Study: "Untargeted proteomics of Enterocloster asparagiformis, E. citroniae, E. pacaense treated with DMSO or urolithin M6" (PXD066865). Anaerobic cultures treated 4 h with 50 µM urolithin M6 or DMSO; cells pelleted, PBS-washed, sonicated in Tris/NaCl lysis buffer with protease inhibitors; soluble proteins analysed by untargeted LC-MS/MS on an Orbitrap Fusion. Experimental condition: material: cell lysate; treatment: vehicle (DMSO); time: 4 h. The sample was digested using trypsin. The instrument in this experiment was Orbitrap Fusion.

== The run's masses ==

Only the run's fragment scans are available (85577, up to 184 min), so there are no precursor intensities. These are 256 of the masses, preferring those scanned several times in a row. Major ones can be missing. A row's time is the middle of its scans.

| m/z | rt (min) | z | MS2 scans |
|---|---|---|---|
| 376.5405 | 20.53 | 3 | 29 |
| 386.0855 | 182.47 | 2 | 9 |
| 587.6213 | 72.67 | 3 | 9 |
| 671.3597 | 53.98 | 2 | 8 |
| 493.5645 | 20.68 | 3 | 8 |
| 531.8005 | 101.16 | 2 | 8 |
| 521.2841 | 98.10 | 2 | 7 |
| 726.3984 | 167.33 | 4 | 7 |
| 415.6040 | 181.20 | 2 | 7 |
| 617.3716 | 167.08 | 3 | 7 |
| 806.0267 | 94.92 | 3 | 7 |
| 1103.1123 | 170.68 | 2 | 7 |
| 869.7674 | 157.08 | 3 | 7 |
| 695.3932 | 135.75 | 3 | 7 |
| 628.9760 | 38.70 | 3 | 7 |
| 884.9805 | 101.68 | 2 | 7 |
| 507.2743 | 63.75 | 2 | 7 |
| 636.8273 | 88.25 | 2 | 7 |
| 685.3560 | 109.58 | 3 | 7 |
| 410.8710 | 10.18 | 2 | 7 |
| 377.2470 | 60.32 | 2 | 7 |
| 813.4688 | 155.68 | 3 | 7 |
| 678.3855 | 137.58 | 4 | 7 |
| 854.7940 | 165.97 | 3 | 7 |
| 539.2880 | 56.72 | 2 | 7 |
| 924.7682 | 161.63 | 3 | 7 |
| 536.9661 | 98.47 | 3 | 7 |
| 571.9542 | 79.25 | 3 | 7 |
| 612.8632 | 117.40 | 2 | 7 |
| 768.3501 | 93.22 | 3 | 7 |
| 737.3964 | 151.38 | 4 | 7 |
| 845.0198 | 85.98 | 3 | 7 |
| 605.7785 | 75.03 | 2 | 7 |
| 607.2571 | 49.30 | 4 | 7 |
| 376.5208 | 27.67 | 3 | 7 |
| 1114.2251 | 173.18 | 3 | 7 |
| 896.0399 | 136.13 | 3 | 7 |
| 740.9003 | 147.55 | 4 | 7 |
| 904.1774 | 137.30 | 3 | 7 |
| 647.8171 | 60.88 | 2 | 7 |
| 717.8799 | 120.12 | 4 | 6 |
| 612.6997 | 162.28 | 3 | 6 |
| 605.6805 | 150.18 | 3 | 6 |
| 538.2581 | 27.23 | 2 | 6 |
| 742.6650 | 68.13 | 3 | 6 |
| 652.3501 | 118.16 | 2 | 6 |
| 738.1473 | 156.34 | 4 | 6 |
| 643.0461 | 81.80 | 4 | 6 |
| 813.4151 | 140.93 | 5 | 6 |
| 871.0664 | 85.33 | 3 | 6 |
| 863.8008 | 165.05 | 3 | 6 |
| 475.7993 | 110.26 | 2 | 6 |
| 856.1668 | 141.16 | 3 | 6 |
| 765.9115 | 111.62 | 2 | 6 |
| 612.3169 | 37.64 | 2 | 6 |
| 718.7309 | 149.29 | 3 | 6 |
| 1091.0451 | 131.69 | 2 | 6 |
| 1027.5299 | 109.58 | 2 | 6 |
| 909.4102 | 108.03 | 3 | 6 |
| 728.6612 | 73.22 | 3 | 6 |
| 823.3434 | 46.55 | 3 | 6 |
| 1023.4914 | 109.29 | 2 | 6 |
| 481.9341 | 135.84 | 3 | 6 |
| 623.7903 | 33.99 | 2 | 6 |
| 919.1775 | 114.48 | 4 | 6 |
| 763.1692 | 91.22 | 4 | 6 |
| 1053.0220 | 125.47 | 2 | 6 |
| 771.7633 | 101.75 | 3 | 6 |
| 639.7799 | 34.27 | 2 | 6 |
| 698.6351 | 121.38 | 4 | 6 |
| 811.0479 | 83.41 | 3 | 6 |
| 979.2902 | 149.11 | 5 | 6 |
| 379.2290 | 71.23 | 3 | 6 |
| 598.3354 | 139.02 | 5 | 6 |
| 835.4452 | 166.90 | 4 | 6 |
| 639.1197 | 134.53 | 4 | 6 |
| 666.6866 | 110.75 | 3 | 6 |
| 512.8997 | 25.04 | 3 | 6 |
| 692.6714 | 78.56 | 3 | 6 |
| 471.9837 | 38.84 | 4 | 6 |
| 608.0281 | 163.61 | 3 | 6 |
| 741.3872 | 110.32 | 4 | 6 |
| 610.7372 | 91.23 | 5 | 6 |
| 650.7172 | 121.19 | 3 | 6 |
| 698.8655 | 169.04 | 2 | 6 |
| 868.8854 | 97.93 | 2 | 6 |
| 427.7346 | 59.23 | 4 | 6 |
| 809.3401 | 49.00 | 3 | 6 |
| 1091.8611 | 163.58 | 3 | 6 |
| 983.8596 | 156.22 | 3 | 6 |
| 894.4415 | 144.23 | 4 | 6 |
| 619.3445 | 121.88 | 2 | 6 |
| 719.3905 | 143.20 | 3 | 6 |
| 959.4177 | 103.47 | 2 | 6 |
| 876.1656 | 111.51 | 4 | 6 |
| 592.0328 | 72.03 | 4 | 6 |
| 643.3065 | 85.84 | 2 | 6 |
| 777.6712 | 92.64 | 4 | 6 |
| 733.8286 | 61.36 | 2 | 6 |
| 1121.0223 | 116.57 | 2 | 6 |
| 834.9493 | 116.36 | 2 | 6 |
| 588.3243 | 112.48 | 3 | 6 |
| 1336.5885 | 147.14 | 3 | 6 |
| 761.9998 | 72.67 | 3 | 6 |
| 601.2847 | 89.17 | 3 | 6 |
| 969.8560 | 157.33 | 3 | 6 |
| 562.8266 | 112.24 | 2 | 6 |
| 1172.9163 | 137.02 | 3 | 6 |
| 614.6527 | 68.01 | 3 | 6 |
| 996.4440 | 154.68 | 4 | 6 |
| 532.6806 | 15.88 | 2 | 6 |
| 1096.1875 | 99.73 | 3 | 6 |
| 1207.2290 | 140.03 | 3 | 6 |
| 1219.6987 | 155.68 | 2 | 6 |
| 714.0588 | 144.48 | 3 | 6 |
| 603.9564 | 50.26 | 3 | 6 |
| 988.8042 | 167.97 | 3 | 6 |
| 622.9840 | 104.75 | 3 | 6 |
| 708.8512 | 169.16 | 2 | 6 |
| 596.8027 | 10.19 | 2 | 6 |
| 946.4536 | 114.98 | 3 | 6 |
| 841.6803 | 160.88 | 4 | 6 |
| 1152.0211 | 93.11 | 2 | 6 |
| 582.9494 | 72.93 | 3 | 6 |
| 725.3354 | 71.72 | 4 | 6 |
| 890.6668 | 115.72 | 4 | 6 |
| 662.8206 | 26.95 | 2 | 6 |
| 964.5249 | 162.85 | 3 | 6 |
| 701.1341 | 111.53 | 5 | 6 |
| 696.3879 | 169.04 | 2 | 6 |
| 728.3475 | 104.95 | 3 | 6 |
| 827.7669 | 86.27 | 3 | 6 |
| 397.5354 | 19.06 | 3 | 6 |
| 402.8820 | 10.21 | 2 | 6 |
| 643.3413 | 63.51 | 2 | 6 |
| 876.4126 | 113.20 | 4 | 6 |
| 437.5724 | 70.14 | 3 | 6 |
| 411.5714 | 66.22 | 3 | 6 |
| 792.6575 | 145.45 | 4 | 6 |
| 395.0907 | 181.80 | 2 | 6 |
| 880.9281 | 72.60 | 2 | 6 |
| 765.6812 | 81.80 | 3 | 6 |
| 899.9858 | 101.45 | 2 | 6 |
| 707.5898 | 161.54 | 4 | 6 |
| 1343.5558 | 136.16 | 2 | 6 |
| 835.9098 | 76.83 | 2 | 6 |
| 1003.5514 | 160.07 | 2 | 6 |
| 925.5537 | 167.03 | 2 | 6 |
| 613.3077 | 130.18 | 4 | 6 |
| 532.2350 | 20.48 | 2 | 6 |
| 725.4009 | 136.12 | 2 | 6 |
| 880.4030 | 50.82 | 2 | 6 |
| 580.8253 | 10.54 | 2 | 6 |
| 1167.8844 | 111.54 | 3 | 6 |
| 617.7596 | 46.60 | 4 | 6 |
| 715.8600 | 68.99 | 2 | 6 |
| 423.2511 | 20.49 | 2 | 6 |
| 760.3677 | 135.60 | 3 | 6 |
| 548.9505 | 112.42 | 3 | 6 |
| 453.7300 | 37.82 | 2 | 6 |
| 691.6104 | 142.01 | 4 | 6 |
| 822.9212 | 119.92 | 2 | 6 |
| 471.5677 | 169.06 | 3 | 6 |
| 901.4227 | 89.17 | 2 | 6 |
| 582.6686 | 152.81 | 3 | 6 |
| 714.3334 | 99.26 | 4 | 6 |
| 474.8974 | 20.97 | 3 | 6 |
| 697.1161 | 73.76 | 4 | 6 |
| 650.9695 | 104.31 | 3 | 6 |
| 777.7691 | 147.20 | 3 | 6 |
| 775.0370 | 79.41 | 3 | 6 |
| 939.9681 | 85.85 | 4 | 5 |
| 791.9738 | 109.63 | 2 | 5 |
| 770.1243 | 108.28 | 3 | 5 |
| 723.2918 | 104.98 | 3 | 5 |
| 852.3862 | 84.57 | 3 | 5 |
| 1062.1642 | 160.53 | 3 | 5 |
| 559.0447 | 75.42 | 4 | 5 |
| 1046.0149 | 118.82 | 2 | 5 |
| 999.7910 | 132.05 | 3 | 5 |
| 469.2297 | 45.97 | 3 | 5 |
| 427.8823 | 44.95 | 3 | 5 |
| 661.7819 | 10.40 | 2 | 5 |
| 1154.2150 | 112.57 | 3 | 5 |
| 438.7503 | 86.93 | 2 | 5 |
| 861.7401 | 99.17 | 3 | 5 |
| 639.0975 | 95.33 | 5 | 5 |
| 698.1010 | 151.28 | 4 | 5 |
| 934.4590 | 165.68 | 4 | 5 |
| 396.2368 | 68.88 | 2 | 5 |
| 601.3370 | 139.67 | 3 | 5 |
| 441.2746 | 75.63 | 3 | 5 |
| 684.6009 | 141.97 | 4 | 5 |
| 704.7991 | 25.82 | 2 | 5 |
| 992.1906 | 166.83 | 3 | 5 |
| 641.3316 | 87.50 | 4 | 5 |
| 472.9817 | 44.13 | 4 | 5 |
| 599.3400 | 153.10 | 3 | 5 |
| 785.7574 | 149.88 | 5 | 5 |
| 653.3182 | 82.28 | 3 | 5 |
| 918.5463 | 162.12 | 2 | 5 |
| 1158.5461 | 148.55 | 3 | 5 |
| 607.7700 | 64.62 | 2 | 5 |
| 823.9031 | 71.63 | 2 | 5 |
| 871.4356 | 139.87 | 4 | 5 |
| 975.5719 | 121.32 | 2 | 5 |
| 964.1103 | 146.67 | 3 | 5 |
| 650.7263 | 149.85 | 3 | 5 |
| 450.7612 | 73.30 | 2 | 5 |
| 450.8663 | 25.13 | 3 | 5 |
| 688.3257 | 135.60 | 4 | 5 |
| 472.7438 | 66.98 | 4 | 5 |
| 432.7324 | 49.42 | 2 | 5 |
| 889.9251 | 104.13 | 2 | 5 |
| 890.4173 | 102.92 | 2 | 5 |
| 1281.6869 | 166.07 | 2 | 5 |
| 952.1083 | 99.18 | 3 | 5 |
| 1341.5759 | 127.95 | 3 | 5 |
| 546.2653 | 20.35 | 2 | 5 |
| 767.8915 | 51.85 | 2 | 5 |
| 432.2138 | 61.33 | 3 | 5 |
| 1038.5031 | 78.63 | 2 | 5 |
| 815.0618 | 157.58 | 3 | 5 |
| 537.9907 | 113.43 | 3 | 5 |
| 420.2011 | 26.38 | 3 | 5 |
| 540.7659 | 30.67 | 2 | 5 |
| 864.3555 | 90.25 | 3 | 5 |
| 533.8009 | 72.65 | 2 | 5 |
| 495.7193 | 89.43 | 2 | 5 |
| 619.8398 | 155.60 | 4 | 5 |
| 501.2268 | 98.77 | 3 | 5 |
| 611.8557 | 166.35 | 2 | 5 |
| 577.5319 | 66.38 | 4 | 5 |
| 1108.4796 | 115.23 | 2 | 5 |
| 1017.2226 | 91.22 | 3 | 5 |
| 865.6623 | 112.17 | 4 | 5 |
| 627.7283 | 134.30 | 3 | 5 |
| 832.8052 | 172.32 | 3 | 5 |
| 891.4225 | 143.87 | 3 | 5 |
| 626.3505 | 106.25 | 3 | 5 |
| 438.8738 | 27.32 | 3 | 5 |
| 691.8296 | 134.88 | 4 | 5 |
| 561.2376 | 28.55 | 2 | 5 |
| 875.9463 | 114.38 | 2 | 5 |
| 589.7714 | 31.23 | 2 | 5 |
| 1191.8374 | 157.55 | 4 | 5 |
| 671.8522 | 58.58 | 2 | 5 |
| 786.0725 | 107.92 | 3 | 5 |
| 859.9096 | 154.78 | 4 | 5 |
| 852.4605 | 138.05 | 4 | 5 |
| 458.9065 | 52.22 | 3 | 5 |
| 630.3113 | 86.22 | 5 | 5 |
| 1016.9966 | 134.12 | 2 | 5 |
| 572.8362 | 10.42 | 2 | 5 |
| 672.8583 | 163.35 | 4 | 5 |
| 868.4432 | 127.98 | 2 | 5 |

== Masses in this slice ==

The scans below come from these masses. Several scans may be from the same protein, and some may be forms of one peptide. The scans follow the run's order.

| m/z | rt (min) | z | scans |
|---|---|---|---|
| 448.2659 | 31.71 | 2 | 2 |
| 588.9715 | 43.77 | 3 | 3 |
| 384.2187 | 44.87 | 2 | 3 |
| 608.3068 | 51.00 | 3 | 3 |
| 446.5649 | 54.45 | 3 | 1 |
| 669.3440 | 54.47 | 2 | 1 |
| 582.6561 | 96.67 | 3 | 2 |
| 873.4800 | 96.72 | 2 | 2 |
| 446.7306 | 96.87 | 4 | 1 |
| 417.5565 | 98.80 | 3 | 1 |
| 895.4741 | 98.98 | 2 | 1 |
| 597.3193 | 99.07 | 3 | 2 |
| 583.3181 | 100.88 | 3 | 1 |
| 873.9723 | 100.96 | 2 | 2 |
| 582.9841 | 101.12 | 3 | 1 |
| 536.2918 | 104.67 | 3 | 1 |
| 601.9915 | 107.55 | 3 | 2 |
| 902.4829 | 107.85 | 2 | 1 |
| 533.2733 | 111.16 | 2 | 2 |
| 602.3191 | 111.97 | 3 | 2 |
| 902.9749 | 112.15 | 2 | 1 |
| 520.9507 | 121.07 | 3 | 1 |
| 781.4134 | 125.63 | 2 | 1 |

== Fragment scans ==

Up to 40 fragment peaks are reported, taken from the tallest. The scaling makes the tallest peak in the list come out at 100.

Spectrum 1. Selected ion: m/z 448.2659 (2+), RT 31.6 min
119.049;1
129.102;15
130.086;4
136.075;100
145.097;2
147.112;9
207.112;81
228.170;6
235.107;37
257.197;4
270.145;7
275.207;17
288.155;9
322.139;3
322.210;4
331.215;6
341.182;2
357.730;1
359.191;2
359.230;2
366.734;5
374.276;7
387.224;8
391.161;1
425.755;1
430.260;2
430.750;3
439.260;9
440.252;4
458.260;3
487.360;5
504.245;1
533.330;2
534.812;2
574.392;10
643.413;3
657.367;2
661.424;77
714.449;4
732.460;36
Suggested sequence: YASSLVKK - 99%
From: Large ribosomal subunit protein uL22 (rplV, A0A3E2V8W1, Enterocloster citroniae)
Peak labels: 129.102 [y1-18], 130.086 [y1-17], 136.075 [imm Y], 147.112 [y1], 207.112 [a2], 228.170 [VK internal], 235.107 [b2], 257.197 [y2-18], 270.145 [SSL-18 internal], 275.207 [y2], 288.155 [SSL internal], 322.139 [b3], 322.210 [y6-18^2], 331.215 [y6^2], 357.730 [y7-18^2], 359.191 [ASSL internal], 366.734 [y7^2], 374.276 [y3], 387.224 [SSLV internal], 391.161 [b4-18], 439.260 [precursor-18^2], 487.360 [y4], 504.245 [b5-18], 574.392 [y5], 643.413 [y6-18], 661.424 [y6], 714.449 [y7-18], 732.460 [y7]

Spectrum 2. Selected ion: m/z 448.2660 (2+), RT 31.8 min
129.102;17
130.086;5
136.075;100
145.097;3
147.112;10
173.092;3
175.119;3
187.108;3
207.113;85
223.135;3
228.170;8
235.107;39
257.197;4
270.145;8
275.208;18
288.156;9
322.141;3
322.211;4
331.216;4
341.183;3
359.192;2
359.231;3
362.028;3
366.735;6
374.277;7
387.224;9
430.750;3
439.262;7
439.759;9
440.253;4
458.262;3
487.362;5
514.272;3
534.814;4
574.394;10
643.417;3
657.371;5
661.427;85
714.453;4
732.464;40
The same precursor as scan 1 and at about the same time. Recurring here: scan 1's y2, y3, y4, y5, y6, y6^2, y7 and y7^2.
Suggested sequence: YASSLVKK - 99%
From: Large ribosomal subunit protein uL22 (rplV, A0A3E2V8W1, Enterocloster citroniae)
Peak labels: 129.102 [y1-18], 130.086 [y1-17], 136.075 [imm Y], 147.112 [y1], 207.113 [a2], 228.170 [VK internal], 235.107 [b2], 257.197 [y2-18], 270.145 [SSL-18 internal], 275.208 [y2], 288.156 [SSL internal], 322.141 [b3], 322.211 [y6-18^2], 331.216 [y6^2], 359.192 [ASSL internal], 366.735 [y7^2], 374.277 [y3], 387.224 [SSLV internal], 439.262 [precursor-18^2], 439.759 [precursor-17^2], 487.362 [y4], 574.394 [y5], 643.417 [y6-18], 661.427 [y6], 714.453 [y7-18], 732.464 [y7]

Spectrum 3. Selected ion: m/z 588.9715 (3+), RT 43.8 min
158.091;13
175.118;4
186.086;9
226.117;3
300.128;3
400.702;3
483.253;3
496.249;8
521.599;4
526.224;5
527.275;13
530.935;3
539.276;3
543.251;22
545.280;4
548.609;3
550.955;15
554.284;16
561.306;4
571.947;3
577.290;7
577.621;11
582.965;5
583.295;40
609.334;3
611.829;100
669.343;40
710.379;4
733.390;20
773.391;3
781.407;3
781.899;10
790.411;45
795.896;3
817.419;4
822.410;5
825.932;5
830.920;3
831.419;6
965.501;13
Suggested sequence: NANKDTRPSATLSYAR - 99%
From: Large ribosomal subunit protein uL22 (rplV, A0A3E2V8W1, Enterocloster citroniae)
Peak labels: 158.091 [a2], 175.118 [y1], 186.086 [b2], 300.128 [b3], 400.702 [b7^2], 483.253 [y9^2], 496.249 [y4], 526.224 [b5-17], 527.275 [y14^3], 543.251 [b5], 550.955 [y15^3], 561.306 [y10^2], 582.965 [precursor-18^3], 583.295 [precursor-17^3], 609.334 [y5], 611.829 [y11^2], 669.343 [y12^2], 710.379 [y6], 733.390 [y13^2], 781.899 [y14-17^2], 790.411 [y14^2], 795.896 [b15^2], 817.419 [y15-17^2], 825.932 [y15^2], 965.501 [y9]

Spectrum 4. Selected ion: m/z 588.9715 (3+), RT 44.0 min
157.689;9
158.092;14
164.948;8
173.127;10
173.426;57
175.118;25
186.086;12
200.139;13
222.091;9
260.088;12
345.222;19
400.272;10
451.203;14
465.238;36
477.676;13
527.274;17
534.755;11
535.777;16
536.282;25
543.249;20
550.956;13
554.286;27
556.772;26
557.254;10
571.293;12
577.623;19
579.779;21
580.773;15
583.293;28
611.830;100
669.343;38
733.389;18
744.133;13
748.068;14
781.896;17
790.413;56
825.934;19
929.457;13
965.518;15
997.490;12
Same precursor as scan 3 and at about the same time. Shared peaks include that scan's y9, y11^2, y12^2, y13^2, y14^2, y14^3, y15^2 and y15^3.
Suggested sequence: NANKDTRPSATLSYAR - 90%
From: Large ribosomal subunit protein uL22 (rplV, A0A3E2V8W1, Enterocloster citroniae)
Peak labels: 158.092 [a2], 175.118 [y1], 186.086 [b2], 527.274 [y14^3], 543.249 [b5], 550.956 [y15^3], 583.293 [precursor-17^3], 611.830 [y11^2], 669.343 [y12^2], 733.389 [y13^2], 781.896 [y14-17^2], 790.413 [y14^2], 825.934 [y15^2], 965.518 [y9]

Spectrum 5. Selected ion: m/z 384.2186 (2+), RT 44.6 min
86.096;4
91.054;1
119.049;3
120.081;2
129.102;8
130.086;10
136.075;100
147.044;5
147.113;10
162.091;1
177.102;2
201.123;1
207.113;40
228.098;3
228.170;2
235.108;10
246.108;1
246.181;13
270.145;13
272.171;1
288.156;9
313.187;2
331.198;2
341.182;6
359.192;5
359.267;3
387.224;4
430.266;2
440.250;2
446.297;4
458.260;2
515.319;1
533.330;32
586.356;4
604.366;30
Relative to scan 1, this peptide measures about 128.09 Da lighter. The peaks in common include that scan's b2 and y1. Moved by the same mass: that scan's y3 to 246.181 (y2 here), y4 to 359.267 (y3 here), y5 to 446.297 (y4 here), y6 to 533.330 (y5 here), y7 to 604.366 (y6 here).
Suggested sequence: YASSLVK - 99%
From: Large ribosomal subunit protein uL22 (rplV, A0A3E2V8W1, Enterocloster citroniae)
Peak labels: 86.096 [imm L/I], 129.102 [y1-18], 130.086 [y1-17], 136.075 [imm Y], 147.113 [y1], 201.123 [SL internal], 207.113 [a2], 228.098 [ASS-18 internal], 228.170 [y2-18], 235.108 [b2], 246.108 [ASS internal], 246.181 [y2], 270.145 [SSL-18 internal], 288.156 [SSL internal], 359.192 [ASSL internal], 359.267 [y3], 387.224 [SSLV internal], 446.297 [y4], 515.319 [y5-18], 533.330 [y5], 586.356 [y6-18], 604.366 [y6]

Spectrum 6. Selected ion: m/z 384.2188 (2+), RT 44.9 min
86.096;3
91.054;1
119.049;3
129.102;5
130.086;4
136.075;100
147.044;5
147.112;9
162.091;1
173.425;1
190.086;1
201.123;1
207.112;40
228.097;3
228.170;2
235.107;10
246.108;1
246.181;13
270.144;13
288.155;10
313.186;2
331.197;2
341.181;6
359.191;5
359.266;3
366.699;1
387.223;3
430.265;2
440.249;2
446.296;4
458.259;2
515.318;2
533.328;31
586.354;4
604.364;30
Same precursor as scan 5 and at about the same time. Recurring here: that scan's b2, y1, y2, y3, y4, y5 and y6.
Suggested sequence: YASSLVK - 99%
From: Large ribosomal subunit protein uL22 (rplV, A0A3E2V8W1, Enterocloster citroniae)
Peak labels: 86.096 [imm L/I], 129.102 [y1-18], 130.086 [y1-17], 136.075 [imm Y], 147.112 [y1], 201.123 [SL internal], 207.112 [a2], 228.097 [ASS-18 internal], 228.170 [y2-18], 235.107 [b2], 246.108 [ASS internal], 246.181 [y2], 270.144 [SSL-18 internal], 288.155 [SSL internal], 359.191 [ASSL internal], 359.266 [y3], 387.223 [SSLV internal], 446.296 [y4], 515.318 [y5-18], 533.328 [y5], 586.354 [y6-18], 604.364 [y6]

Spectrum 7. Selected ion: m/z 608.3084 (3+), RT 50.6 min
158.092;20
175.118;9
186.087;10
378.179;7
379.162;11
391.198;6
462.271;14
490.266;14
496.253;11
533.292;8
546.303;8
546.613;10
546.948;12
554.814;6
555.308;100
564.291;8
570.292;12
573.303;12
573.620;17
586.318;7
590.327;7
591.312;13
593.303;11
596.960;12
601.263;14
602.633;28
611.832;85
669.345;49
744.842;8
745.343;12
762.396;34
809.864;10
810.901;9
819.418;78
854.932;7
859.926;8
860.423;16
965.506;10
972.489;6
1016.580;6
Compared with scan 3, the neutral mass is about 58.01 Da heavier. Shared peaks include that scan's b2, y1, y4, y9, y11^2 and y12^2. Moved by the same mass, divided by the ion's charge: that scan's b5 to 601.263, y13^2 to 762.396, y14^2 to 819.418, y14^3 to 546.613, y15^2 to 854.932.
Suggested sequence: NANK[Carboxymethyl]DTRPSATLSYAR - 75%; else something else - 25%
From: Large ribosomal subunit protein uL22 (rplV, A0A3E2V8W1, Enterocloster citroniae), if the peptide is right
Peak labels: 158.092 [a2], 175.118 [y1], 186.087 [b2], 496.253 [y4], 546.613 [y14^3], 546.948 [y14^3 M+1], 570.292 [y15^3], 601.263 [b5], 602.633 [precursor-17^3], 611.832 [y11^2], 669.345 [y12^2], 762.396 [y13^2], 810.901 [y14-17^2], 819.418 [y14^2], 854.932 [y15^2], 965.506 [y9]

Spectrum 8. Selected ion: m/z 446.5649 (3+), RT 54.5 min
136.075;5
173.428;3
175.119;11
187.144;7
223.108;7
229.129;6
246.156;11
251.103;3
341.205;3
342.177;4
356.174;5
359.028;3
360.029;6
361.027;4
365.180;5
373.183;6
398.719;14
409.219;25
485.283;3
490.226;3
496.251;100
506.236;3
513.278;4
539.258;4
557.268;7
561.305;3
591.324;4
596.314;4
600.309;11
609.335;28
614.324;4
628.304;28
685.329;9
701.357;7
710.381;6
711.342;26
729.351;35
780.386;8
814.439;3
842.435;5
Compared with scan 3, this peptide measures about 427.22 Da lighter. Shared peaks include scan 3's y1, y4, y5, y6 and y10^2.
Suggested sequence: DTRPSATLSYAR - 99%
From: Large ribosomal subunit protein uL22 (rplV, A0A3E2V8W1, Enterocloster citroniae)
Peak labels: 136.075 [imm Y], 175.119 [y1], 223.108 [SY-28 internal], 229.129 [y2-17], 246.156 [y2], 251.103 [SY internal], 356.174 [b7-18^2], 365.180 [b7^2], 373.183 [b3], 409.219 [y3], 496.251 [y4], 539.258 [b5-18], 557.268 [b5], 561.305 [y10^2], 591.324 [y5-18], 600.309 [a6], 609.335 [y5], 628.304 [b6], 701.357 [a7], 710.381 [y6], 711.342 [b7-18], 729.351 [b7], 814.439 [a8], 842.435 [b8]

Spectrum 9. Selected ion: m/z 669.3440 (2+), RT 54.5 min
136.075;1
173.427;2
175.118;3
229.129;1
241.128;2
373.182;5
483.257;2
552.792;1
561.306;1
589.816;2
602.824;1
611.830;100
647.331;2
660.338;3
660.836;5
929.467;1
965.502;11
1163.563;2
The same neutral mass as scan 8, in a different charge state and at about the same time. Shared peaks include that scan's b3, y1 and y10^2.
Suggested sequence: DTRPSATLSYAR - 90%
From: Large ribosomal subunit protein uL22 (rplV, A0A3E2V8W1, Enterocloster citroniae)
Peak labels: 136.075 [imm Y], 175.118 [y1], 229.129 [y2-17], 373.182 [b3], 483.257 [y9^2], 552.792 [y10-17^2], 561.306 [y10^2], 602.824 [y11-18^2], 611.830 [y11^2], 660.338 [precursor-18^2], 660.836 [precursor-17^2], 929.467 [b9], 965.502 [y9], 1163.563 [b11]

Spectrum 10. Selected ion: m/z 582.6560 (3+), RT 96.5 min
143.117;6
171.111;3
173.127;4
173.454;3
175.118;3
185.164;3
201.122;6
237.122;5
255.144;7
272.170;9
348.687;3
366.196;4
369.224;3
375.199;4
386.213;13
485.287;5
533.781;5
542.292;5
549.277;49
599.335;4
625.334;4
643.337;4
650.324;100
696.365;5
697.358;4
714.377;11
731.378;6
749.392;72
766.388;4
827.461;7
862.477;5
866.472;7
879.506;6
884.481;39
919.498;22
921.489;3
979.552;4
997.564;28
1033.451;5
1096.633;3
Suggested sequence: GKDLQTALGIVTYNPR - 99%
From: Large ribosomal subunit protein uL22 (rplV, A0A3E2V8W1, Enterocloster citroniae)
Peak labels: 143.117 [LG-28 internal], 171.111 [LG internal], 173.127 [VT-28 internal], 175.118 [y1], 201.122 [VT internal], 255.144 [y2-17], 272.170 [y2], 348.687 [b7-18^2], 366.196 [y6-18^2], 375.199 [y6^2], 386.213 [y3], 542.292 [b5], 549.277 [y4], 625.334 [b6-18], 643.337 [b6], 650.324 [y5], 696.365 [b7-18], 714.377 [b7], 731.378 [y6-18], 749.392 [y6], 827.461 [b8], 862.477 [y7], 866.472 [b9-18], 884.481 [b9], 919.498 [y8], 979.552 [b10-18], 997.564 [b10], 1096.633 [b11]

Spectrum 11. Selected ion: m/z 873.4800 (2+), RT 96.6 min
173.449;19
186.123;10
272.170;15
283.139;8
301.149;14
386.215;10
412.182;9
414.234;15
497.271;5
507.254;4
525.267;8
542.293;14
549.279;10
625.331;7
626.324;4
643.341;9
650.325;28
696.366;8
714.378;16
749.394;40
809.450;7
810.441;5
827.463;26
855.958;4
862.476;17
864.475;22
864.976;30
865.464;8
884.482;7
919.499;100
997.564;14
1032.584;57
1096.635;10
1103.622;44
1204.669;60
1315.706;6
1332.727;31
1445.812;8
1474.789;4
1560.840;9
The same neutral mass as scan 10, at another charge and at about the same time. Shared peaks include that scan's b11, y2, y3, y4, y5, y6, y7 and y8.
Suggested sequence: GKDLQTALGIVTYNPR - 99%
From: Large ribosomal subunit protein uL22 (rplV, A0A3E2V8W1, Enterocloster citroniae)
Peak labels: 186.123 [b2], 272.170 [y2], 283.139 [b3-18], 301.149 [b3], 386.215 [y3], 414.234 [b4], 525.267 [b5-17], 542.293 [b5], 549.279 [y4], 625.331 [b6-18], 643.341 [b6], 650.325 [y5], 696.366 [b7-18], 714.378 [b7], 749.394 [y6], 809.450 [b8-18], 810.441 [b8-17], 827.463 [b8], 862.476 [y7], 864.475 [precursor-18^2], 864.976 [precursor-17^2], 884.482 [b9], 919.499 [y8], 997.564 [b10], 1032.584 [y9], 1096.635 [b11], 1103.622 [y10], 1204.669 [y11], 1315.706 [y12-17], 1332.727 [y12], 1445.812 [y13], 1474.789 [b14], 1560.840 [y14]

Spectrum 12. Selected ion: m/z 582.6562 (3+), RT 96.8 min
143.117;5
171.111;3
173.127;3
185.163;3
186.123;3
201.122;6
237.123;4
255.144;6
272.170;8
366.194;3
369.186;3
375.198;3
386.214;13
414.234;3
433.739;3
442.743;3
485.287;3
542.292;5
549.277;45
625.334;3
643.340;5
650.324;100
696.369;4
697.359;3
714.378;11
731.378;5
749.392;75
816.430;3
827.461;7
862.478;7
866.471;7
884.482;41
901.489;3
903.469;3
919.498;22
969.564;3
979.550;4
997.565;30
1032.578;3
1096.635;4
The same precursor as scan 10 and at about the same time. Shared peaks include scan 10's y2, y3, y4, y5, y6, y6^2, y7 and y8.
Suggested sequence: GKDLQTALGIVTYNPR - 99%
From: Large ribosomal subunit protein uL22 (rplV, A0A3E2V8W1, Enterocloster citroniae)
Peak labels: 143.117 [LG-28 internal], 171.111 [LG internal], 173.127 [VT-28 internal], 186.123 [b2], 201.122 [VT internal], 255.144 [y2-17], 272.170 [y2], 366.194 [y6-18^2], 369.186 [y3-17], 375.198 [y6^2], 386.214 [y3], 414.234 [b4], 433.739 [b9-18^2], 442.743 [b9^2], 542.292 [b5], 549.277 [y4], 625.334 [b6-18], 643.340 [b6], 650.324 [y5], 696.369 [b7-18], 714.378 [b7], 731.378 [y6-18], 749.392 [y6], 827.461 [b8], 862.478 [y7], 866.471 [b9-18], 884.482 [b9], 901.489 [y8-18], 919.498 [y8], 979.550 [b10-18], 997.565 [b10], 1032.578 [y9], 1096.635 [b11]

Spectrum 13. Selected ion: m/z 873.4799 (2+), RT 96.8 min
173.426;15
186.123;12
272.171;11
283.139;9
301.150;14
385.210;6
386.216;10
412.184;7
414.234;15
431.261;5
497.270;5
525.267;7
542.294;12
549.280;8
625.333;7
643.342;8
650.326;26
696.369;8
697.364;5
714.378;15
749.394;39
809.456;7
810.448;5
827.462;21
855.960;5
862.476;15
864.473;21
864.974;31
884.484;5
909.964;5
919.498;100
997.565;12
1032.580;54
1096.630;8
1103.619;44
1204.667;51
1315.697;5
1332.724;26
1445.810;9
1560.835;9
The same precursor as scan 11 and at about the same time. The peaks in common include scan 11's y7, y8, y9, y10, y11, y12, y13 and y14.
Suggested sequence: GKDLQTALGIVTYNPR - 99%
From: Large ribosomal subunit protein uL22 (rplV, A0A3E2V8W1, Enterocloster citroniae)
Peak labels: 186.123 [b2], 272.171 [y2], 283.139 [b3-18], 301.150 [b3], 386.216 [y3], 414.234 [b4], 525.267 [b5-17], 542.294 [b5], 549.280 [y4], 625.333 [b6-18], 643.342 [b6], 650.326 [y5], 696.369 [b7-18], 714.378 [b7], 749.394 [y6], 809.456 [b8-18], 827.462 [b8], 862.476 [y7], 864.473 [precursor-18^2], 864.974 [precursor-17^2], 884.484 [b9], 919.498 [y8], 997.565 [b10], 1032.580 [y9], 1096.630 [b11], 1103.619 [y10], 1204.667 [y11], 1315.697 [y12-17], 1332.724 [y12], 1445.810 [y13], 1560.835 [y14]

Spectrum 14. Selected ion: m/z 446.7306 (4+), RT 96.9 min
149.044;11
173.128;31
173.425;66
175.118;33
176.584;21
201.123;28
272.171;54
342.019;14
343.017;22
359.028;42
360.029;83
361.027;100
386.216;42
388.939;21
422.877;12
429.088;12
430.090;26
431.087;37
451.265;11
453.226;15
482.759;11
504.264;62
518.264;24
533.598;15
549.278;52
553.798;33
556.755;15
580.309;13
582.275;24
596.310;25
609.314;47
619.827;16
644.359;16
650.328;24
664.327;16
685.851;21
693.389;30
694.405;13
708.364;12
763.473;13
Suggested sequence: GKDLQTALGIVTYNPR + a calcium ion in place of two protons (+37.947 Da) (site open) - 40%; else something else - 60%
From: Large ribosomal subunit protein uL22 (rplV, A0A3E2V8W1, Enterocloster citroniae), if the peptide is right
Peak labels: 175.118 [y1], 272.171 [y2], 386.216 [y3], 518.264 [b10^2], 549.278 [y4], 609.314 [b12-18^2], 650.328 [y5]

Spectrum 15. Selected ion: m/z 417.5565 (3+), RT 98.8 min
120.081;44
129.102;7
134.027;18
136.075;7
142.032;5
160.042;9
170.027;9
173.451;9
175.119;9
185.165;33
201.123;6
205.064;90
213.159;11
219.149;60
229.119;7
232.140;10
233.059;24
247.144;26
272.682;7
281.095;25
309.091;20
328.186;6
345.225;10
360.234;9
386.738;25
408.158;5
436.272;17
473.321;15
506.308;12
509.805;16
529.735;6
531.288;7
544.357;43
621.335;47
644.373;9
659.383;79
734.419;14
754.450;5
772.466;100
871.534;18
Suggested sequence: AC[+58.0055]FVLDAIRGK - 90%
From: Large ribosomal subunit protein uL22 (rplV, A0A3E2V8W1, Enterocloster citroniae)
Peak labels: 120.081 [imm F], 129.102 [y1-18], 201.123 [LD-28 internal], 205.064 [a2], 219.149 [FV-28 internal], 229.119 [LD internal], 233.059 [b2], 247.144 [FV internal], 272.682 [y5^2], 281.095 [C[+58.0055]F-28 internal], 309.091 [C[+58.0055]F internal], 360.234 [y3], 386.738 [y7^2], 408.158 [C[+58.0055]FV internal], 436.272 [y8^2], 473.321 [y4], 509.805 [y9^2], 544.357 [y5], 659.383 [y6], 754.450 [y7-18], 772.466 [y7], 871.534 [y8]
Likely interfering peptide: VLDLFAR (2+, m/z 417.25): 175.119 [y1], 213.159 [b2], 328.186 [b3], 506.308 [y4], 621.335 [y5], 734.419 [y6]

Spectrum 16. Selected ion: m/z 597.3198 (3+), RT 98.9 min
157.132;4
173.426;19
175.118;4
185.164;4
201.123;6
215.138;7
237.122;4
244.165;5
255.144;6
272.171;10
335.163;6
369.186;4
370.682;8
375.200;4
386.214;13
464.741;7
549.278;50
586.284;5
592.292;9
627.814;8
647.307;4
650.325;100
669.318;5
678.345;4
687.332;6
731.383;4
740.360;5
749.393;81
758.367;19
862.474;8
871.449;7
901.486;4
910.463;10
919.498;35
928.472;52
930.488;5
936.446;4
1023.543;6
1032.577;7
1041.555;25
Suggested sequence: [Carbamyl]-GKDLETALGIVTYNPR - 70%; else something else - 30%
From: Large ribosomal subunit protein uL22 (rplV, A0A3E2V8W1, Enterocloster citroniae) (or a close relative), if the peptide is right
Peak labels: 175.118 [y1], 201.123 [VT internal], 255.144 [y2-17], 272.171 [y2], 335.163 [b6-18^2], 369.186 [y3-17], 370.682 [b7-18^2], 375.200 [y6^2], 386.214 [y3], 464.741 [b9^2], 549.278 [y4], 586.284 [b5], 650.325 [y5], 669.318 [b6-18], 687.332 [b6], 731.383 [y6-18], 740.360 [b7-18], 749.393 [y6], 758.367 [b7], 862.474 [y7], 871.449 [b8], 901.486 [y8-18], 910.463 [b9-18], 919.498 [y8], 928.472 [b9], 1023.543 [b10-18], 1032.577 [y9], 1041.555 [b10]

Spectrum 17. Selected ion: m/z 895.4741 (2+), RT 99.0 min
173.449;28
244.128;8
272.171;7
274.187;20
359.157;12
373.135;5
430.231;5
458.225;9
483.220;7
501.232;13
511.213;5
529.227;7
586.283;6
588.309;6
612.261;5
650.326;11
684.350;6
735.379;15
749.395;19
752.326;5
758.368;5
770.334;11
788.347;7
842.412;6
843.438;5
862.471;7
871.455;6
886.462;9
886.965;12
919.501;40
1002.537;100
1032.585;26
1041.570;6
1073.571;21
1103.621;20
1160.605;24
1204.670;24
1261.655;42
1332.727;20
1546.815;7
Suggested sequence: [Carbamyl]-GKDLETALGIVTYNPR - 60%; else GK[Carbamyl]DLETALGIVTYNPR - 15%; else something else - 25%
The peaks do not settle the modification site.
From: Large ribosomal subunit protein uL22 (rplV, A0A3E2V8W1, Enterocloster citroniae) (or a close relative), if the peptide is right
Peak labels (first sequence): 272.171 [y2], 586.283 [b5], 650.326 [y5], 749.395 [y6], 758.368 [b7], 862.471 [y7], 871.455 [b8], 886.965 [precursor-17^2], 919.501 [y8], 1032.585 [y9], 1103.621 [y10], 1204.670 [y11]

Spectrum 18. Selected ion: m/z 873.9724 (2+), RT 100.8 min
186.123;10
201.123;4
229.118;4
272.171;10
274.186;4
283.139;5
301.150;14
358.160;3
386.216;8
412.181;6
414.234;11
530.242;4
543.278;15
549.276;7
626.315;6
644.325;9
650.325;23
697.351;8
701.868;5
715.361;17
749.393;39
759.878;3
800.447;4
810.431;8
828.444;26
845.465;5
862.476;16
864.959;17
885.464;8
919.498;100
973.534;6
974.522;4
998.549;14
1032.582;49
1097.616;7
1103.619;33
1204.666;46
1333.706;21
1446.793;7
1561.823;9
Suggested sequence: GKDLETALGIVTYNPR - 99%
From: Large ribosomal subunit protein uL22 (rplV, A0A3E2V8W1, Enterocloster citroniae) (or a close relative)
Peak labels: 186.123 [b2], 201.123 [VT internal], 229.118 [DL internal], 272.171 [y2], 283.139 [b3-18], 301.150 [b3], 358.160 [DLE internal], 386.216 [y3], 414.234 [b4], 543.278 [b5], 549.276 [y4], 626.315 [b6-18], 644.325 [b6], 650.325 [y5], 697.351 [b7-18], 715.361 [b7], 749.393 [y6], 800.447 [a8], 810.431 [b8-18], 828.444 [b8], 845.465 [y15^2], 862.476 [y7], 864.959 [precursor-18^2], 885.464 [b9], 919.498 [y8], 998.549 [b10], 1032.582 [y9], 1097.616 [b11], 1103.619 [y10], 1204.666 [y11], 1333.706 [y12], 1446.793 [y13], 1561.823 [y14]

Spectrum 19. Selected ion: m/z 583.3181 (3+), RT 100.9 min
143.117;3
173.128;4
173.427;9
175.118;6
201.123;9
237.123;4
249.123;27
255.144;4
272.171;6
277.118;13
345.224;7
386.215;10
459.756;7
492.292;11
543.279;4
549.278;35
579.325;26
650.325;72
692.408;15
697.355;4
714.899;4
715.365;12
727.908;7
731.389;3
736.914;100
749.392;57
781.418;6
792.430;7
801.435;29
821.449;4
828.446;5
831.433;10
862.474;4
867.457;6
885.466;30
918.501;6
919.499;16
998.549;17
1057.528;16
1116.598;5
Suggested sequence: GKDLETALGIVTYNPR via the M+1 peak - 99%
From: Large ribosomal subunit protein uL22 (rplV, A0A3E2V8W1, Enterocloster citroniae) (or a close relative)
Peak labels: 173.128 [VT-28 internal], 175.118 [y1], 201.123 [VT internal], 255.144 [y2-17], 272.171 [y2], 386.215 [y3], 543.279 [b5], 549.278 [y4], 650.325 [y5], 697.355 [b7-18], 714.899 [y13-18^2], 715.365 [b7], 731.389 [y6-18], 749.392 [y6], 781.418 [y14^2], 828.446 [b8], 862.474 [y7], 867.457 [b9-18], 885.466 [b9], 919.499 [y8], 998.549 [b10]

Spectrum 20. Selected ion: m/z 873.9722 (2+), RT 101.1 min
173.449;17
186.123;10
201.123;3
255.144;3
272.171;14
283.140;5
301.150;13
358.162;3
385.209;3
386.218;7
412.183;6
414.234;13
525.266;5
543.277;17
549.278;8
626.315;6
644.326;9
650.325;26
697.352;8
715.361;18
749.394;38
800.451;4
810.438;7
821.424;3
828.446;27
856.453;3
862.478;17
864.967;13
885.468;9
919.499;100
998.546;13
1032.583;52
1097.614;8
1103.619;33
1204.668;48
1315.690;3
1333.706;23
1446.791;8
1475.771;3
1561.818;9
The same precursor as scan 18 and at about the same time. Shared peaks include scan 18's y7, y8, y9, y10, y11, y12, y13 and y14.
Suggested sequence: GKDLETALGIVTYNPR - 99%
From: Large ribosomal subunit protein uL22 (rplV, A0A3E2V8W1, Enterocloster citroniae) (or a close relative)
Peak labels: 186.123 [b2], 201.123 [VT internal], 255.144 [y2-17], 272.171 [y2], 283.140 [b3-18], 301.150 [b3], 358.162 [DLE internal], 386.218 [y3], 414.234 [b4], 525.266 [b5-18], 543.277 [b5], 549.278 [y4], 626.315 [b6-18], 644.326 [b6], 650.325 [y5], 697.352 [b7-18], 715.361 [b7], 749.394 [y6], 800.451 [a8], 810.438 [b8-18], 828.446 [b8], 862.478 [y7], 864.967 [precursor-18^2], 885.468 [b9], 919.499 [y8], 998.546 [b10], 1032.583 [y9], 1097.614 [b11], 1103.619 [y10], 1204.668 [y11], 1315.690 [y12-18], 1333.706 [y12], 1446.791 [y13], 1475.771 [b14], 1561.818 [y14]

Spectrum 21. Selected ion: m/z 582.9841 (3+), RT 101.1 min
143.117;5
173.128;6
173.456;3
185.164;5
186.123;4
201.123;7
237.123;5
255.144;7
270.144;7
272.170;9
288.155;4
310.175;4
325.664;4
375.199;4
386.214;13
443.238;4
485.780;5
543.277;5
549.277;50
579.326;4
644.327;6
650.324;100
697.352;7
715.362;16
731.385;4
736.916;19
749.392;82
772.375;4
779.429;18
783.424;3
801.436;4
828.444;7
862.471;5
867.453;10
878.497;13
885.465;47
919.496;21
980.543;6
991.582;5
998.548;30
The same neutral mass as scan 18, at another charge and at about the same time. The peaks in common include scan 18's b10, y2, y3, y4, y5, y6, y7 and y8.
Suggested sequence: GKDLETALGIVTYNPR - 99%
From: Large ribosomal subunit protein uL22 (rplV, A0A3E2V8W1, Enterocloster citroniae) (or a close relative)
Peak labels: 173.128 [VT-28 internal], 186.123 [b2], 201.123 [VT internal], 255.144 [y2-17], 272.170 [y2], 325.664 [y5^2], 375.199 [y6^2], 386.214 [y3], 443.238 [b9^2], 543.277 [b5], 549.277 [y4], 644.327 [b6], 650.324 [y5], 697.352 [b7-18], 715.362 [b7], 731.385 [y6-18], 749.392 [y6], 828.444 [b8], 862.471 [y7], 867.453 [b9-18], 885.465 [b9], 919.496 [y8], 980.543 [b10-18], 998.548 [b10]

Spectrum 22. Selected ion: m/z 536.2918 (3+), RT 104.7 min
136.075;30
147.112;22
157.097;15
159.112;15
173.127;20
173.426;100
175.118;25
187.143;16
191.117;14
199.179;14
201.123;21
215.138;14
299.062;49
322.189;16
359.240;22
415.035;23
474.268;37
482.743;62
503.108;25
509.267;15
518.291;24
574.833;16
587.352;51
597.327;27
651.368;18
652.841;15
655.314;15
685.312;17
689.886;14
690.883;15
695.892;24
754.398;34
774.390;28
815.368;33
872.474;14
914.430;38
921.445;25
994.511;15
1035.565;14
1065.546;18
Suggested sequence: VSVQKAC[+58.0055]FVLDAIR - 90%
From: Large ribosomal subunit protein uL22 (rplV, A0A3E2V8W1, Enterocloster citroniae)
Peak labels: 159.112 [a2], 175.118 [y1], 359.240 [y3], 474.268 [y4], 587.352 [y5], 597.327 [y10^2], 652.841 [y11-17^2], 754.398 [y13^2], 774.390 [b7], 921.445 [b8], 994.511 [y8], 1065.546 [y9]

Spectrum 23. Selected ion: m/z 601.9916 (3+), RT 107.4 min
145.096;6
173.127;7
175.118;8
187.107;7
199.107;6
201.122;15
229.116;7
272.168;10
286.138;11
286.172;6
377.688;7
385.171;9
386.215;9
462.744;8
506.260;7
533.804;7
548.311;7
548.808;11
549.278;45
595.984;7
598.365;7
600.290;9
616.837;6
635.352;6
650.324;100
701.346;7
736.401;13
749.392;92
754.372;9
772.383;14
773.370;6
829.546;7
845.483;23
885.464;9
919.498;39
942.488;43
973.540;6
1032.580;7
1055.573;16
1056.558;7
Compared with scan 12, this peptide measures about 58.01 Da heavier. The peaks in common include that scan's y2, y3, y4, y5, y6, y8 and y9. Shifted by that mass: that scan's b5 to 600.290, b6 to 701.346, b7 to 772.383, b8 to 885.464, b9 to 942.488.
Suggested sequence: GK[Carboxymethyl]DLQTALGIVTYNPR - 70%; else something else - 30%
From: Large ribosomal subunit protein uL22 (rplV, A0A3E2V8W1, Enterocloster citroniae), if the peptide is right
Peak labels: 173.127 [VT-28 internal], 175.118 [y1], 201.122 [VT internal], 229.116 [DL internal], 272.168 [y2], 377.688 [b7-18^2], 386.215 [y3], 462.744 [b9-18^2], 549.278 [y4], 595.984 [precursor-18^3], 600.290 [b5], 650.324 [y5], 701.346 [b6], 749.392 [y6], 754.372 [b7-18], 772.383 [b7], 885.464 [b8], 919.498 [y8], 942.488 [b9], 1032.580 [y9], 1055.573 [b10]

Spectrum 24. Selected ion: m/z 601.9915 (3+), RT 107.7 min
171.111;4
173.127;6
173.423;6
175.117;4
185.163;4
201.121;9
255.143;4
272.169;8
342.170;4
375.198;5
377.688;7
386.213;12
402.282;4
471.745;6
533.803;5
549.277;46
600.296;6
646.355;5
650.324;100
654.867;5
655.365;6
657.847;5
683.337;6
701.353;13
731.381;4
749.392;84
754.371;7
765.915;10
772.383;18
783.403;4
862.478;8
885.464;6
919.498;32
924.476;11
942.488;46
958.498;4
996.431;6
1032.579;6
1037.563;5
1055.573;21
Relative to scan 12, the neutral mass is about 58.01 Da heavier. Shared peaks include that scan's y3, y4, y5, y6, y6^2, y7, y8 and y9. Moved by the same mass: that scan's b5 to 600.296, b6 to 701.353, b7 to 772.383, b8 to 885.464, b9 to 942.488.
Suggested sequence: GK[Carboxymethyl]DLQTALGIVTYNPR - 70%; else something else - 30%
From: Large ribosomal subunit protein uL22 (rplV, A0A3E2V8W1, Enterocloster citroniae), if the peptide is right
Peak labels: 171.111 [LG internal], 173.127 [VT-28 internal], 175.117 [y1], 201.121 [VT internal], 255.143 [y2-17], 272.169 [y2], 342.170 [b6-18^2], 375.198 [y6^2], 377.688 [b7-18^2], 386.213 [y3], 471.745 [b9^2], 549.277 [y4], 600.296 [b5], 650.324 [y5], 683.337 [b6-18], 701.353 [b6], 731.381 [y6-18], 749.392 [y6], 754.371 [b7-18], 772.383 [b7], 862.478 [y7], 885.464 [b8], 919.498 [y8], 924.476 [b9-18], 942.488 [b9], 1032.579 [y9], 1037.563 [b10-18], 1055.573 [b10]

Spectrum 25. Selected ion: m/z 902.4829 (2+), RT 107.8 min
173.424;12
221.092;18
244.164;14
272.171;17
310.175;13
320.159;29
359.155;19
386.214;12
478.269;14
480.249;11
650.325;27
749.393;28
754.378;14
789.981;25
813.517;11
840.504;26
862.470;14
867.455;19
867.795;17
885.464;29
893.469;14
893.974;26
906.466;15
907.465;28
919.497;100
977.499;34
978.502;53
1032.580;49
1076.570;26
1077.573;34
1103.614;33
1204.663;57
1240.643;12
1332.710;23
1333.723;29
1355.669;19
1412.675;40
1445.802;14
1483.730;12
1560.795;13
Compared with scan 12, the neutral mass is about 58.00 Da heavier. Recurring here: scan 12's y2, y3, y5, y6, y7, y8 and y9. Moved by the same mass: that scan's b8 to 885.464.
Suggested sequence: GK[Carboxymethyl]DLQTALGIVTYNPR - 70%; else something else - 30%
From: Large ribosomal subunit protein uL22 (rplV, A0A3E2V8W1, Enterocloster citroniae), if the peptide is right
Peak labels: 272.171 [y2], 359.155 [b3], 386.214 [y3], 650.325 [y5], 749.393 [y6], 754.378 [b7-18], 862.470 [y7], 867.455 [b8-18], 885.464 [b8], 893.469 [precursor-18^2], 893.974 [precursor-17^2], 919.497 [y8], 1032.580 [y9], 1103.614 [y10], 1204.663 [y11], 1332.710 [y12], 1333.723 [y12 M+1], 1445.802 [y13]

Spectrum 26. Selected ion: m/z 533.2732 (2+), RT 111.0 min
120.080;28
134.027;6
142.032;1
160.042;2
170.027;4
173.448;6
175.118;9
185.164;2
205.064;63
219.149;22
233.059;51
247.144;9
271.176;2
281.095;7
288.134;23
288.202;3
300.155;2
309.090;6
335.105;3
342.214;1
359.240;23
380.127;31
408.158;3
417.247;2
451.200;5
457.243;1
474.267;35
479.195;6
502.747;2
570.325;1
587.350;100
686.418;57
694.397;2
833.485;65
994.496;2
Relative to scan 15, the neutral mass is about 185.12 Da lighter. Shared peaks include scan 15's b2. Shifted by that mass: scan 15's y3 to 175.118 (y1 here), y4 to 288.202 (y2 here), y5 to 359.240 (y3 here), y6 to 474.267 (y4 here), y7 to 587.350 (y5 here).
Suggested sequence: AC[+58.0055]FVLDAIR - 90%
From: Large ribosomal subunit protein uL22 (rplV, A0A3E2V8W1, Enterocloster citroniae)
Peak labels: 120.080 [imm F], 175.118 [y1], 205.064 [a2], 219.149 [FV-28 internal], 233.059 [b2], 247.144 [FV internal], 271.176 [y2-17], 281.095 [C[+58.0055]F-28 internal], 288.202 [y2], 300.155 [LDA internal], 309.090 [C[+58.0055]F internal], 342.214 [y3-17], 359.240 [y3], 380.127 [b3], 408.158 [C[+58.0055]FV internal], 417.247 [y7^2], 451.200 [a4], 457.243 [y4-17], 474.267 [y4], 479.195 [b4], 570.325 [y5-17], 587.350 [y5], 686.418 [y6], 833.485 [y7], 994.496 [y8]

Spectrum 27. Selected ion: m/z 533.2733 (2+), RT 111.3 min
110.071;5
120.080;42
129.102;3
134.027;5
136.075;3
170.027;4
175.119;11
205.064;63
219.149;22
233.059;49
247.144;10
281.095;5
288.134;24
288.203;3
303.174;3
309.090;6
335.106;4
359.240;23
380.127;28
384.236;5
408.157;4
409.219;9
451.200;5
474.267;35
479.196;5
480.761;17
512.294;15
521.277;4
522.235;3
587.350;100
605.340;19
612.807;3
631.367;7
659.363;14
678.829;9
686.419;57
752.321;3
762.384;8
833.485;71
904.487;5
The same precursor as scan 26 and at about the same time. Recurring here: that scan's b4, y1, y2, y3, y4, y5, y6 and y7.
Suggested sequence: AC[+58.0055]FVLDAIR - 90%
From: Large ribosomal subunit protein uL22 (rplV, A0A3E2V8W1, Enterocloster citroniae)
Peak labels: 120.080 [imm F], 175.119 [y1], 205.064 [a2], 219.149 [FV-28 internal], 233.059 [b2], 247.144 [FV internal], 281.095 [C[+58.0055]F-28 internal], 288.203 [y2], 309.090 [C[+58.0055]F internal], 359.240 [y3], 380.127 [b3], 408.157 [C[+58.0055]FV internal], 451.200 [a4], 474.267 [y4], 479.196 [b4], 587.350 [y5], 686.419 [y6], 833.485 [y7]
Likely interfering peptide: RGGIAGFIDAEHALDPVYAR (4+, m/z 532.78): 384.236 [b4], 409.219 [y3], 512.294 [b6], 605.340 [y5], 659.363 [b7], 904.487 [y8]

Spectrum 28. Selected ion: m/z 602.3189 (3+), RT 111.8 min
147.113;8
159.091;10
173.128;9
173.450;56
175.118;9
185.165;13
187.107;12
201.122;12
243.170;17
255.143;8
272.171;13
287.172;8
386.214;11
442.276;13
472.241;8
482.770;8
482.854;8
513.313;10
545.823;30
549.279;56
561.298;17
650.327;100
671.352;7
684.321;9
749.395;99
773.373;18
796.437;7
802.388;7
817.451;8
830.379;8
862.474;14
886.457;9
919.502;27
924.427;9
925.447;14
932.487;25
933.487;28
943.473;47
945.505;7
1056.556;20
Against scan 21, this peptide measures about 58.00 Da heavier. Recurring here: scan 21's y2, y3, y4, y5, y6, y7 and y8. Moved by the same mass: that scan's b7 to 773.373, b8 to 886.457, b9 to 943.473, b10 to 1056.556.
Suggested sequence: GK[Carboxymethyl]DLETALGIVTYNPR - 70%; else something else - 30%
From: Large ribosomal subunit protein uL22 (rplV, A0A3E2V8W1, Enterocloster citroniae) (or a close relative), if the peptide is right
Peak labels: 173.128 [VT-28 internal], 175.118 [y1], 201.122 [VT internal], 255.143 [y2-17], 272.171 [y2], 386.214 [y3], 472.241 [b4], 549.279 [y4], 650.327 [y5], 684.321 [b6-18], 749.395 [y6], 773.373 [b7], 862.474 [y7], 886.457 [b8], 919.502 [y8], 943.473 [b9], 1056.556 [b10]

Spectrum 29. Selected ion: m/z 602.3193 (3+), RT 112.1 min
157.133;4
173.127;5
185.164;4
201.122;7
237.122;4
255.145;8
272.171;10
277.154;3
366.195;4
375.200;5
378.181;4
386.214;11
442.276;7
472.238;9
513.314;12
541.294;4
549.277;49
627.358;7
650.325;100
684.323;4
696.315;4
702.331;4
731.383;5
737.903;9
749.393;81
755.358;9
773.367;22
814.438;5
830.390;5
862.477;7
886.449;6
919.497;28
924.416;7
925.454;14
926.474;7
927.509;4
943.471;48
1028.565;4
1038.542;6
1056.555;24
Against scan 21, the neutral mass is about 58.01 Da heavier. Shared peaks include that scan's y2, y3, y4, y5, y6, y6^2, y7 and y8. Moved by the same mass: scan 21's b6 to 702.331, b7 to 773.367, b8 to 886.449, b9 to 943.471, b10 to 1056.555.
Suggested sequence: GK[Carboxymethyl]DLETALGIVTYNPR - 70%; else something else - 30%
From: Large ribosomal subunit protein uL22 (rplV, A0A3E2V8W1, Enterocloster citroniae) (or a close relative), if the peptide is right
Peak labels: 173.127 [VT-28 internal], 201.122 [VT internal], 255.145 [y2-17], 272.171 [y2], 366.195 [y6-18^2], 375.200 [y6^2], 378.181 [b7-18^2], 386.214 [y3], 472.238 [b4], 549.277 [y4], 650.325 [y5], 684.323 [b6-18], 702.331 [b6], 731.383 [y6-18], 749.393 [y6], 755.358 [b7-18], 773.367 [b7], 862.477 [y7], 886.449 [b8], 919.497 [y8], 925.454 [b9-18], 943.471 [b9], 1028.565 [a10], 1038.542 [b10-18], 1056.555 [b10]

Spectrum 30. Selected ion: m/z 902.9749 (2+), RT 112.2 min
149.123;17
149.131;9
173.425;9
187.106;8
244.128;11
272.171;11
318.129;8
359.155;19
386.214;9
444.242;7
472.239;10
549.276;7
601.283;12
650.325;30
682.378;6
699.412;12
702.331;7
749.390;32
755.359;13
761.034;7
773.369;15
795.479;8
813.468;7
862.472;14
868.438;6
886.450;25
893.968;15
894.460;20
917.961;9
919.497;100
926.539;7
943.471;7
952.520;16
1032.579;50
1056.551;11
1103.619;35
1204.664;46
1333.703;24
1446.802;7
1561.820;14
Against scan 21, this peptide measures about 58.00 Da heavier. Shared peaks include scan 21's y2, y3, y4, y5, y6, y7 and y8. Shifted by that mass: scan 21's b2 to 244.128, b5 to 601.283, b6 to 702.331, b7 to 773.369, b8 to 886.450.
Suggested sequence: GK[Carboxymethyl]DLETALGIVTYNPR - 75%; else something else - 25%
From: Large ribosomal subunit protein uL22 (rplV, A0A3E2V8W1, Enterocloster citroniae) (or a close relative), if the peptide is right
Peak labels: 244.128 [b2], 272.171 [y2], 359.155 [b3], 386.214 [y3], 444.242 [a4], 472.239 [b4], 549.276 [y4], 601.283 [b5], 650.325 [y5], 702.331 [b6], 749.390 [y6], 755.359 [b7-18], 773.369 [b7], 862.472 [y7], 868.438 [b8-18], 886.450 [b8], 893.968 [precursor-18^2], 894.460 [precursor-17^2], 919.497 [y8], 943.471 [b9], 1032.579 [y9], 1056.551 [b10], 1103.619 [y10], 1204.664 [y11], 1333.703 [y12], 1446.802 [y13], 1561.820 [y14]

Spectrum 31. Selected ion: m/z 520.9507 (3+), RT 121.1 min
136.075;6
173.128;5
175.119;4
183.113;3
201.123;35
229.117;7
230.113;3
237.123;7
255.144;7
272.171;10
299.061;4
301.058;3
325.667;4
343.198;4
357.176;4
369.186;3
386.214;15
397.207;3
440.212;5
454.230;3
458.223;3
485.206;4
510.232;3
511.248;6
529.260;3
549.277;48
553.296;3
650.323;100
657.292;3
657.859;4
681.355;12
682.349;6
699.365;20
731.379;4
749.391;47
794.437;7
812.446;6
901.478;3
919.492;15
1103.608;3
Against scan 13, this peptide measures about 185.11 Da lighter. The peaks in common include that scan's y2, y3, y4, y5, y6, y8 and y10. Shifted by that mass: scan 13's b4 to 229.117 (b2 here), b5 to 357.176 (b3 here), b6 to 458.223 (b4 here), b7 to 529.260 (b5 here), b9 to 699.365 (b7 here).
Suggested sequence: DLQTALGIVTYNPR - 99%
From: Large ribosomal subunit protein uL22 (rplV, A0A3E2V8W1, Enterocloster citroniae)
Peak labels: 136.075 [imm Y], 175.119 [y1], 201.123 [a2], 229.117 [b2], 230.113 [QT internal], 255.144 [y2-17], 272.171 [y2], 325.667 [y5^2], 343.198 [LQT internal], 357.176 [b3], 369.186 [y3-17], 386.214 [y3], 440.212 [b4-18], 458.223 [b4], 511.248 [b5-18], 529.260 [b5], 549.277 [y4], 650.323 [y5], 657.859 [y12-18^2], 681.355 [b7-18], 699.365 [b7], 731.379 [y6-18], 749.391 [y6], 794.437 [b8-18], 812.446 [b8], 901.478 [y8-18], 919.492 [y8], 1103.608 [y10]

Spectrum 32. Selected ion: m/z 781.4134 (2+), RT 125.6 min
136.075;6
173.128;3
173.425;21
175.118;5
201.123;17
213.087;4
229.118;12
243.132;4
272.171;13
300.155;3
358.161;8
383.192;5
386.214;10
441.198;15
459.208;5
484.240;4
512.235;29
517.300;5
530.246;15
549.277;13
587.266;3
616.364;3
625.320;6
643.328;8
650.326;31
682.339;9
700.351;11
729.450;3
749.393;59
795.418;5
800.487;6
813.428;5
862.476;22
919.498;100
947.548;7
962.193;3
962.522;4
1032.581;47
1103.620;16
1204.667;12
Relative to scan 20, this peptide measures about 185.12 Da lighter. The peaks in common include that scan's y4, y5, y6, y7, y8, y9, y10 and y11. Shifted by that mass: that scan's b4 to 229.118 (b2 here), b5 to 358.161 (b3 here), b6 to 459.208 (b4 here), b7 to 530.246 (b5 here), b8 to 643.328 (b6 here).
Suggested sequence: DLETALGIVTYNPR - 99%
From: Large ribosomal subunit protein uL22 (rplV, A0A3E2V8W1, Enterocloster citroniae) (or a close relative)
Peak labels: 136.075 [imm Y], 175.118 [y1], 201.123 [a2], 229.118 [b2], 243.132 [LE internal], 272.171 [y2], 358.161 [b3], 386.214 [y3], 441.198 [b4-18], 459.208 [b4], 512.235 [b5-18], 530.246 [b5], 549.277 [y4], 625.320 [b6-18], 643.328 [b6], 650.326 [y5], 682.339 [b7-18], 700.351 [b7], 749.393 [y6], 795.418 [b8-18], 813.428 [b8], 862.476 [y7], 919.498 [y8], 1032.581 [y9], 1103.620 [y10], 1204.667 [y11]
Likely interfering peptide: GNDDTLFALVDGVVK (2+, m/z 781.91): 517.300 [y5], 616.364 [y6], 729.450 [y7], 800.487 [y8], 947.548 [y9]

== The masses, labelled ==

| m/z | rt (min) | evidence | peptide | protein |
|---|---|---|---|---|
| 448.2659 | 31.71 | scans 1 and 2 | YASSLVKK | rplV |
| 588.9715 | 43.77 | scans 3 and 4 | NANKDTRPSATLSYAR | rplV |
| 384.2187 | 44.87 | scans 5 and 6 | YASSLVK | rplV |
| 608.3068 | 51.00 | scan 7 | NANK[Carboxymethyl]DTRPSATLSYAR (uncertain) | rplV, if the peptide is right |
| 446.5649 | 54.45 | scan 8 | DTRPSATLSYAR | rplV |
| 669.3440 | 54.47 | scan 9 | DTRPSATLSYAR | rplV |
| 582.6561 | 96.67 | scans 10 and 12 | GKDLQTALGIVTYNPR | rplV |
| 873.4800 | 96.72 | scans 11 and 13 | GKDLQTALGIVTYNPR | rplV |
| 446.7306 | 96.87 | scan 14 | GKDLQTALGIVTYNPR with a calcium ion in place of two protons (+37.947 Da); the site is not settled (only a guess) | rplV, if the peptide is right |
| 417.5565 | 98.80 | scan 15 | AC[+58.0055]FVLDAIRGK | rplV |
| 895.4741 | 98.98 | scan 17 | [Carbamyl]-GKDLETALGIVTYNPR (uncertain) | rplV (or a close relative), if the peptide is right |
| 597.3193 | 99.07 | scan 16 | [Carbamyl]-GKDLETALGIVTYNPR (uncertain) | rplV (or a close relative), if the peptide is right |
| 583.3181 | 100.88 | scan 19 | GKDLETALGIVTYNPR via the M+1 peak | rplV (or a close relative) |
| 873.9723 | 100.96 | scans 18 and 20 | GKDLETALGIVTYNPR | rplV (or a close relative) |
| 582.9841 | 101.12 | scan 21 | GKDLETALGIVTYNPR | rplV (or a close relative) |
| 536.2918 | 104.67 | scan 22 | VSVQKAC[+58.0055]FVLDAIR | rplV |
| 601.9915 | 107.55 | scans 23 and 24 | GK[Carboxymethyl]DLQTALGIVTYNPR (uncertain) | rplV, if the peptide is right |
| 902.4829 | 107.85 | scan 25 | GK[Carboxymethyl]DLQTALGIVTYNPR (uncertain) | rplV, if the peptide is right |
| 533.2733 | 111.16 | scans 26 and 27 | AC[+58.0055]FVLDAIR | rplV |
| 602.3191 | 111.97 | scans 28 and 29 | GK[Carboxymethyl]DLETALGIVTYNPR (uncertain) | rplV (or a close relative), if the peptide is right |
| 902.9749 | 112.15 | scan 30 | GK[Carboxymethyl]DLETALGIVTYNPR (uncertain) | rplV (or a close relative), if the peptide is right |
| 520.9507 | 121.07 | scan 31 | DLQTALGIVTYNPR | rplV |
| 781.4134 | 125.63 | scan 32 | DLETALGIVTYNPR | rplV (or a close relative) |

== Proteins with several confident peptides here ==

- Scans 1, 2, 3, 4, 5, 6, 8, 9, 10, 11, 12, 13, 15, 18, 19, 20, 21, 22, 26, 27, 31 and 32: 11 peptides of Large ribosomal subunit protein uL22 (rplV, A0A3E2V8W1, Enterocloster citroniae). These scans cover residues 14-67 of its 128 residues. 2 of the peptides could also come from a close relative. Scans 7, 14, 16, 17, 23, 24, 25, 28, 29 and 30 may belong here too.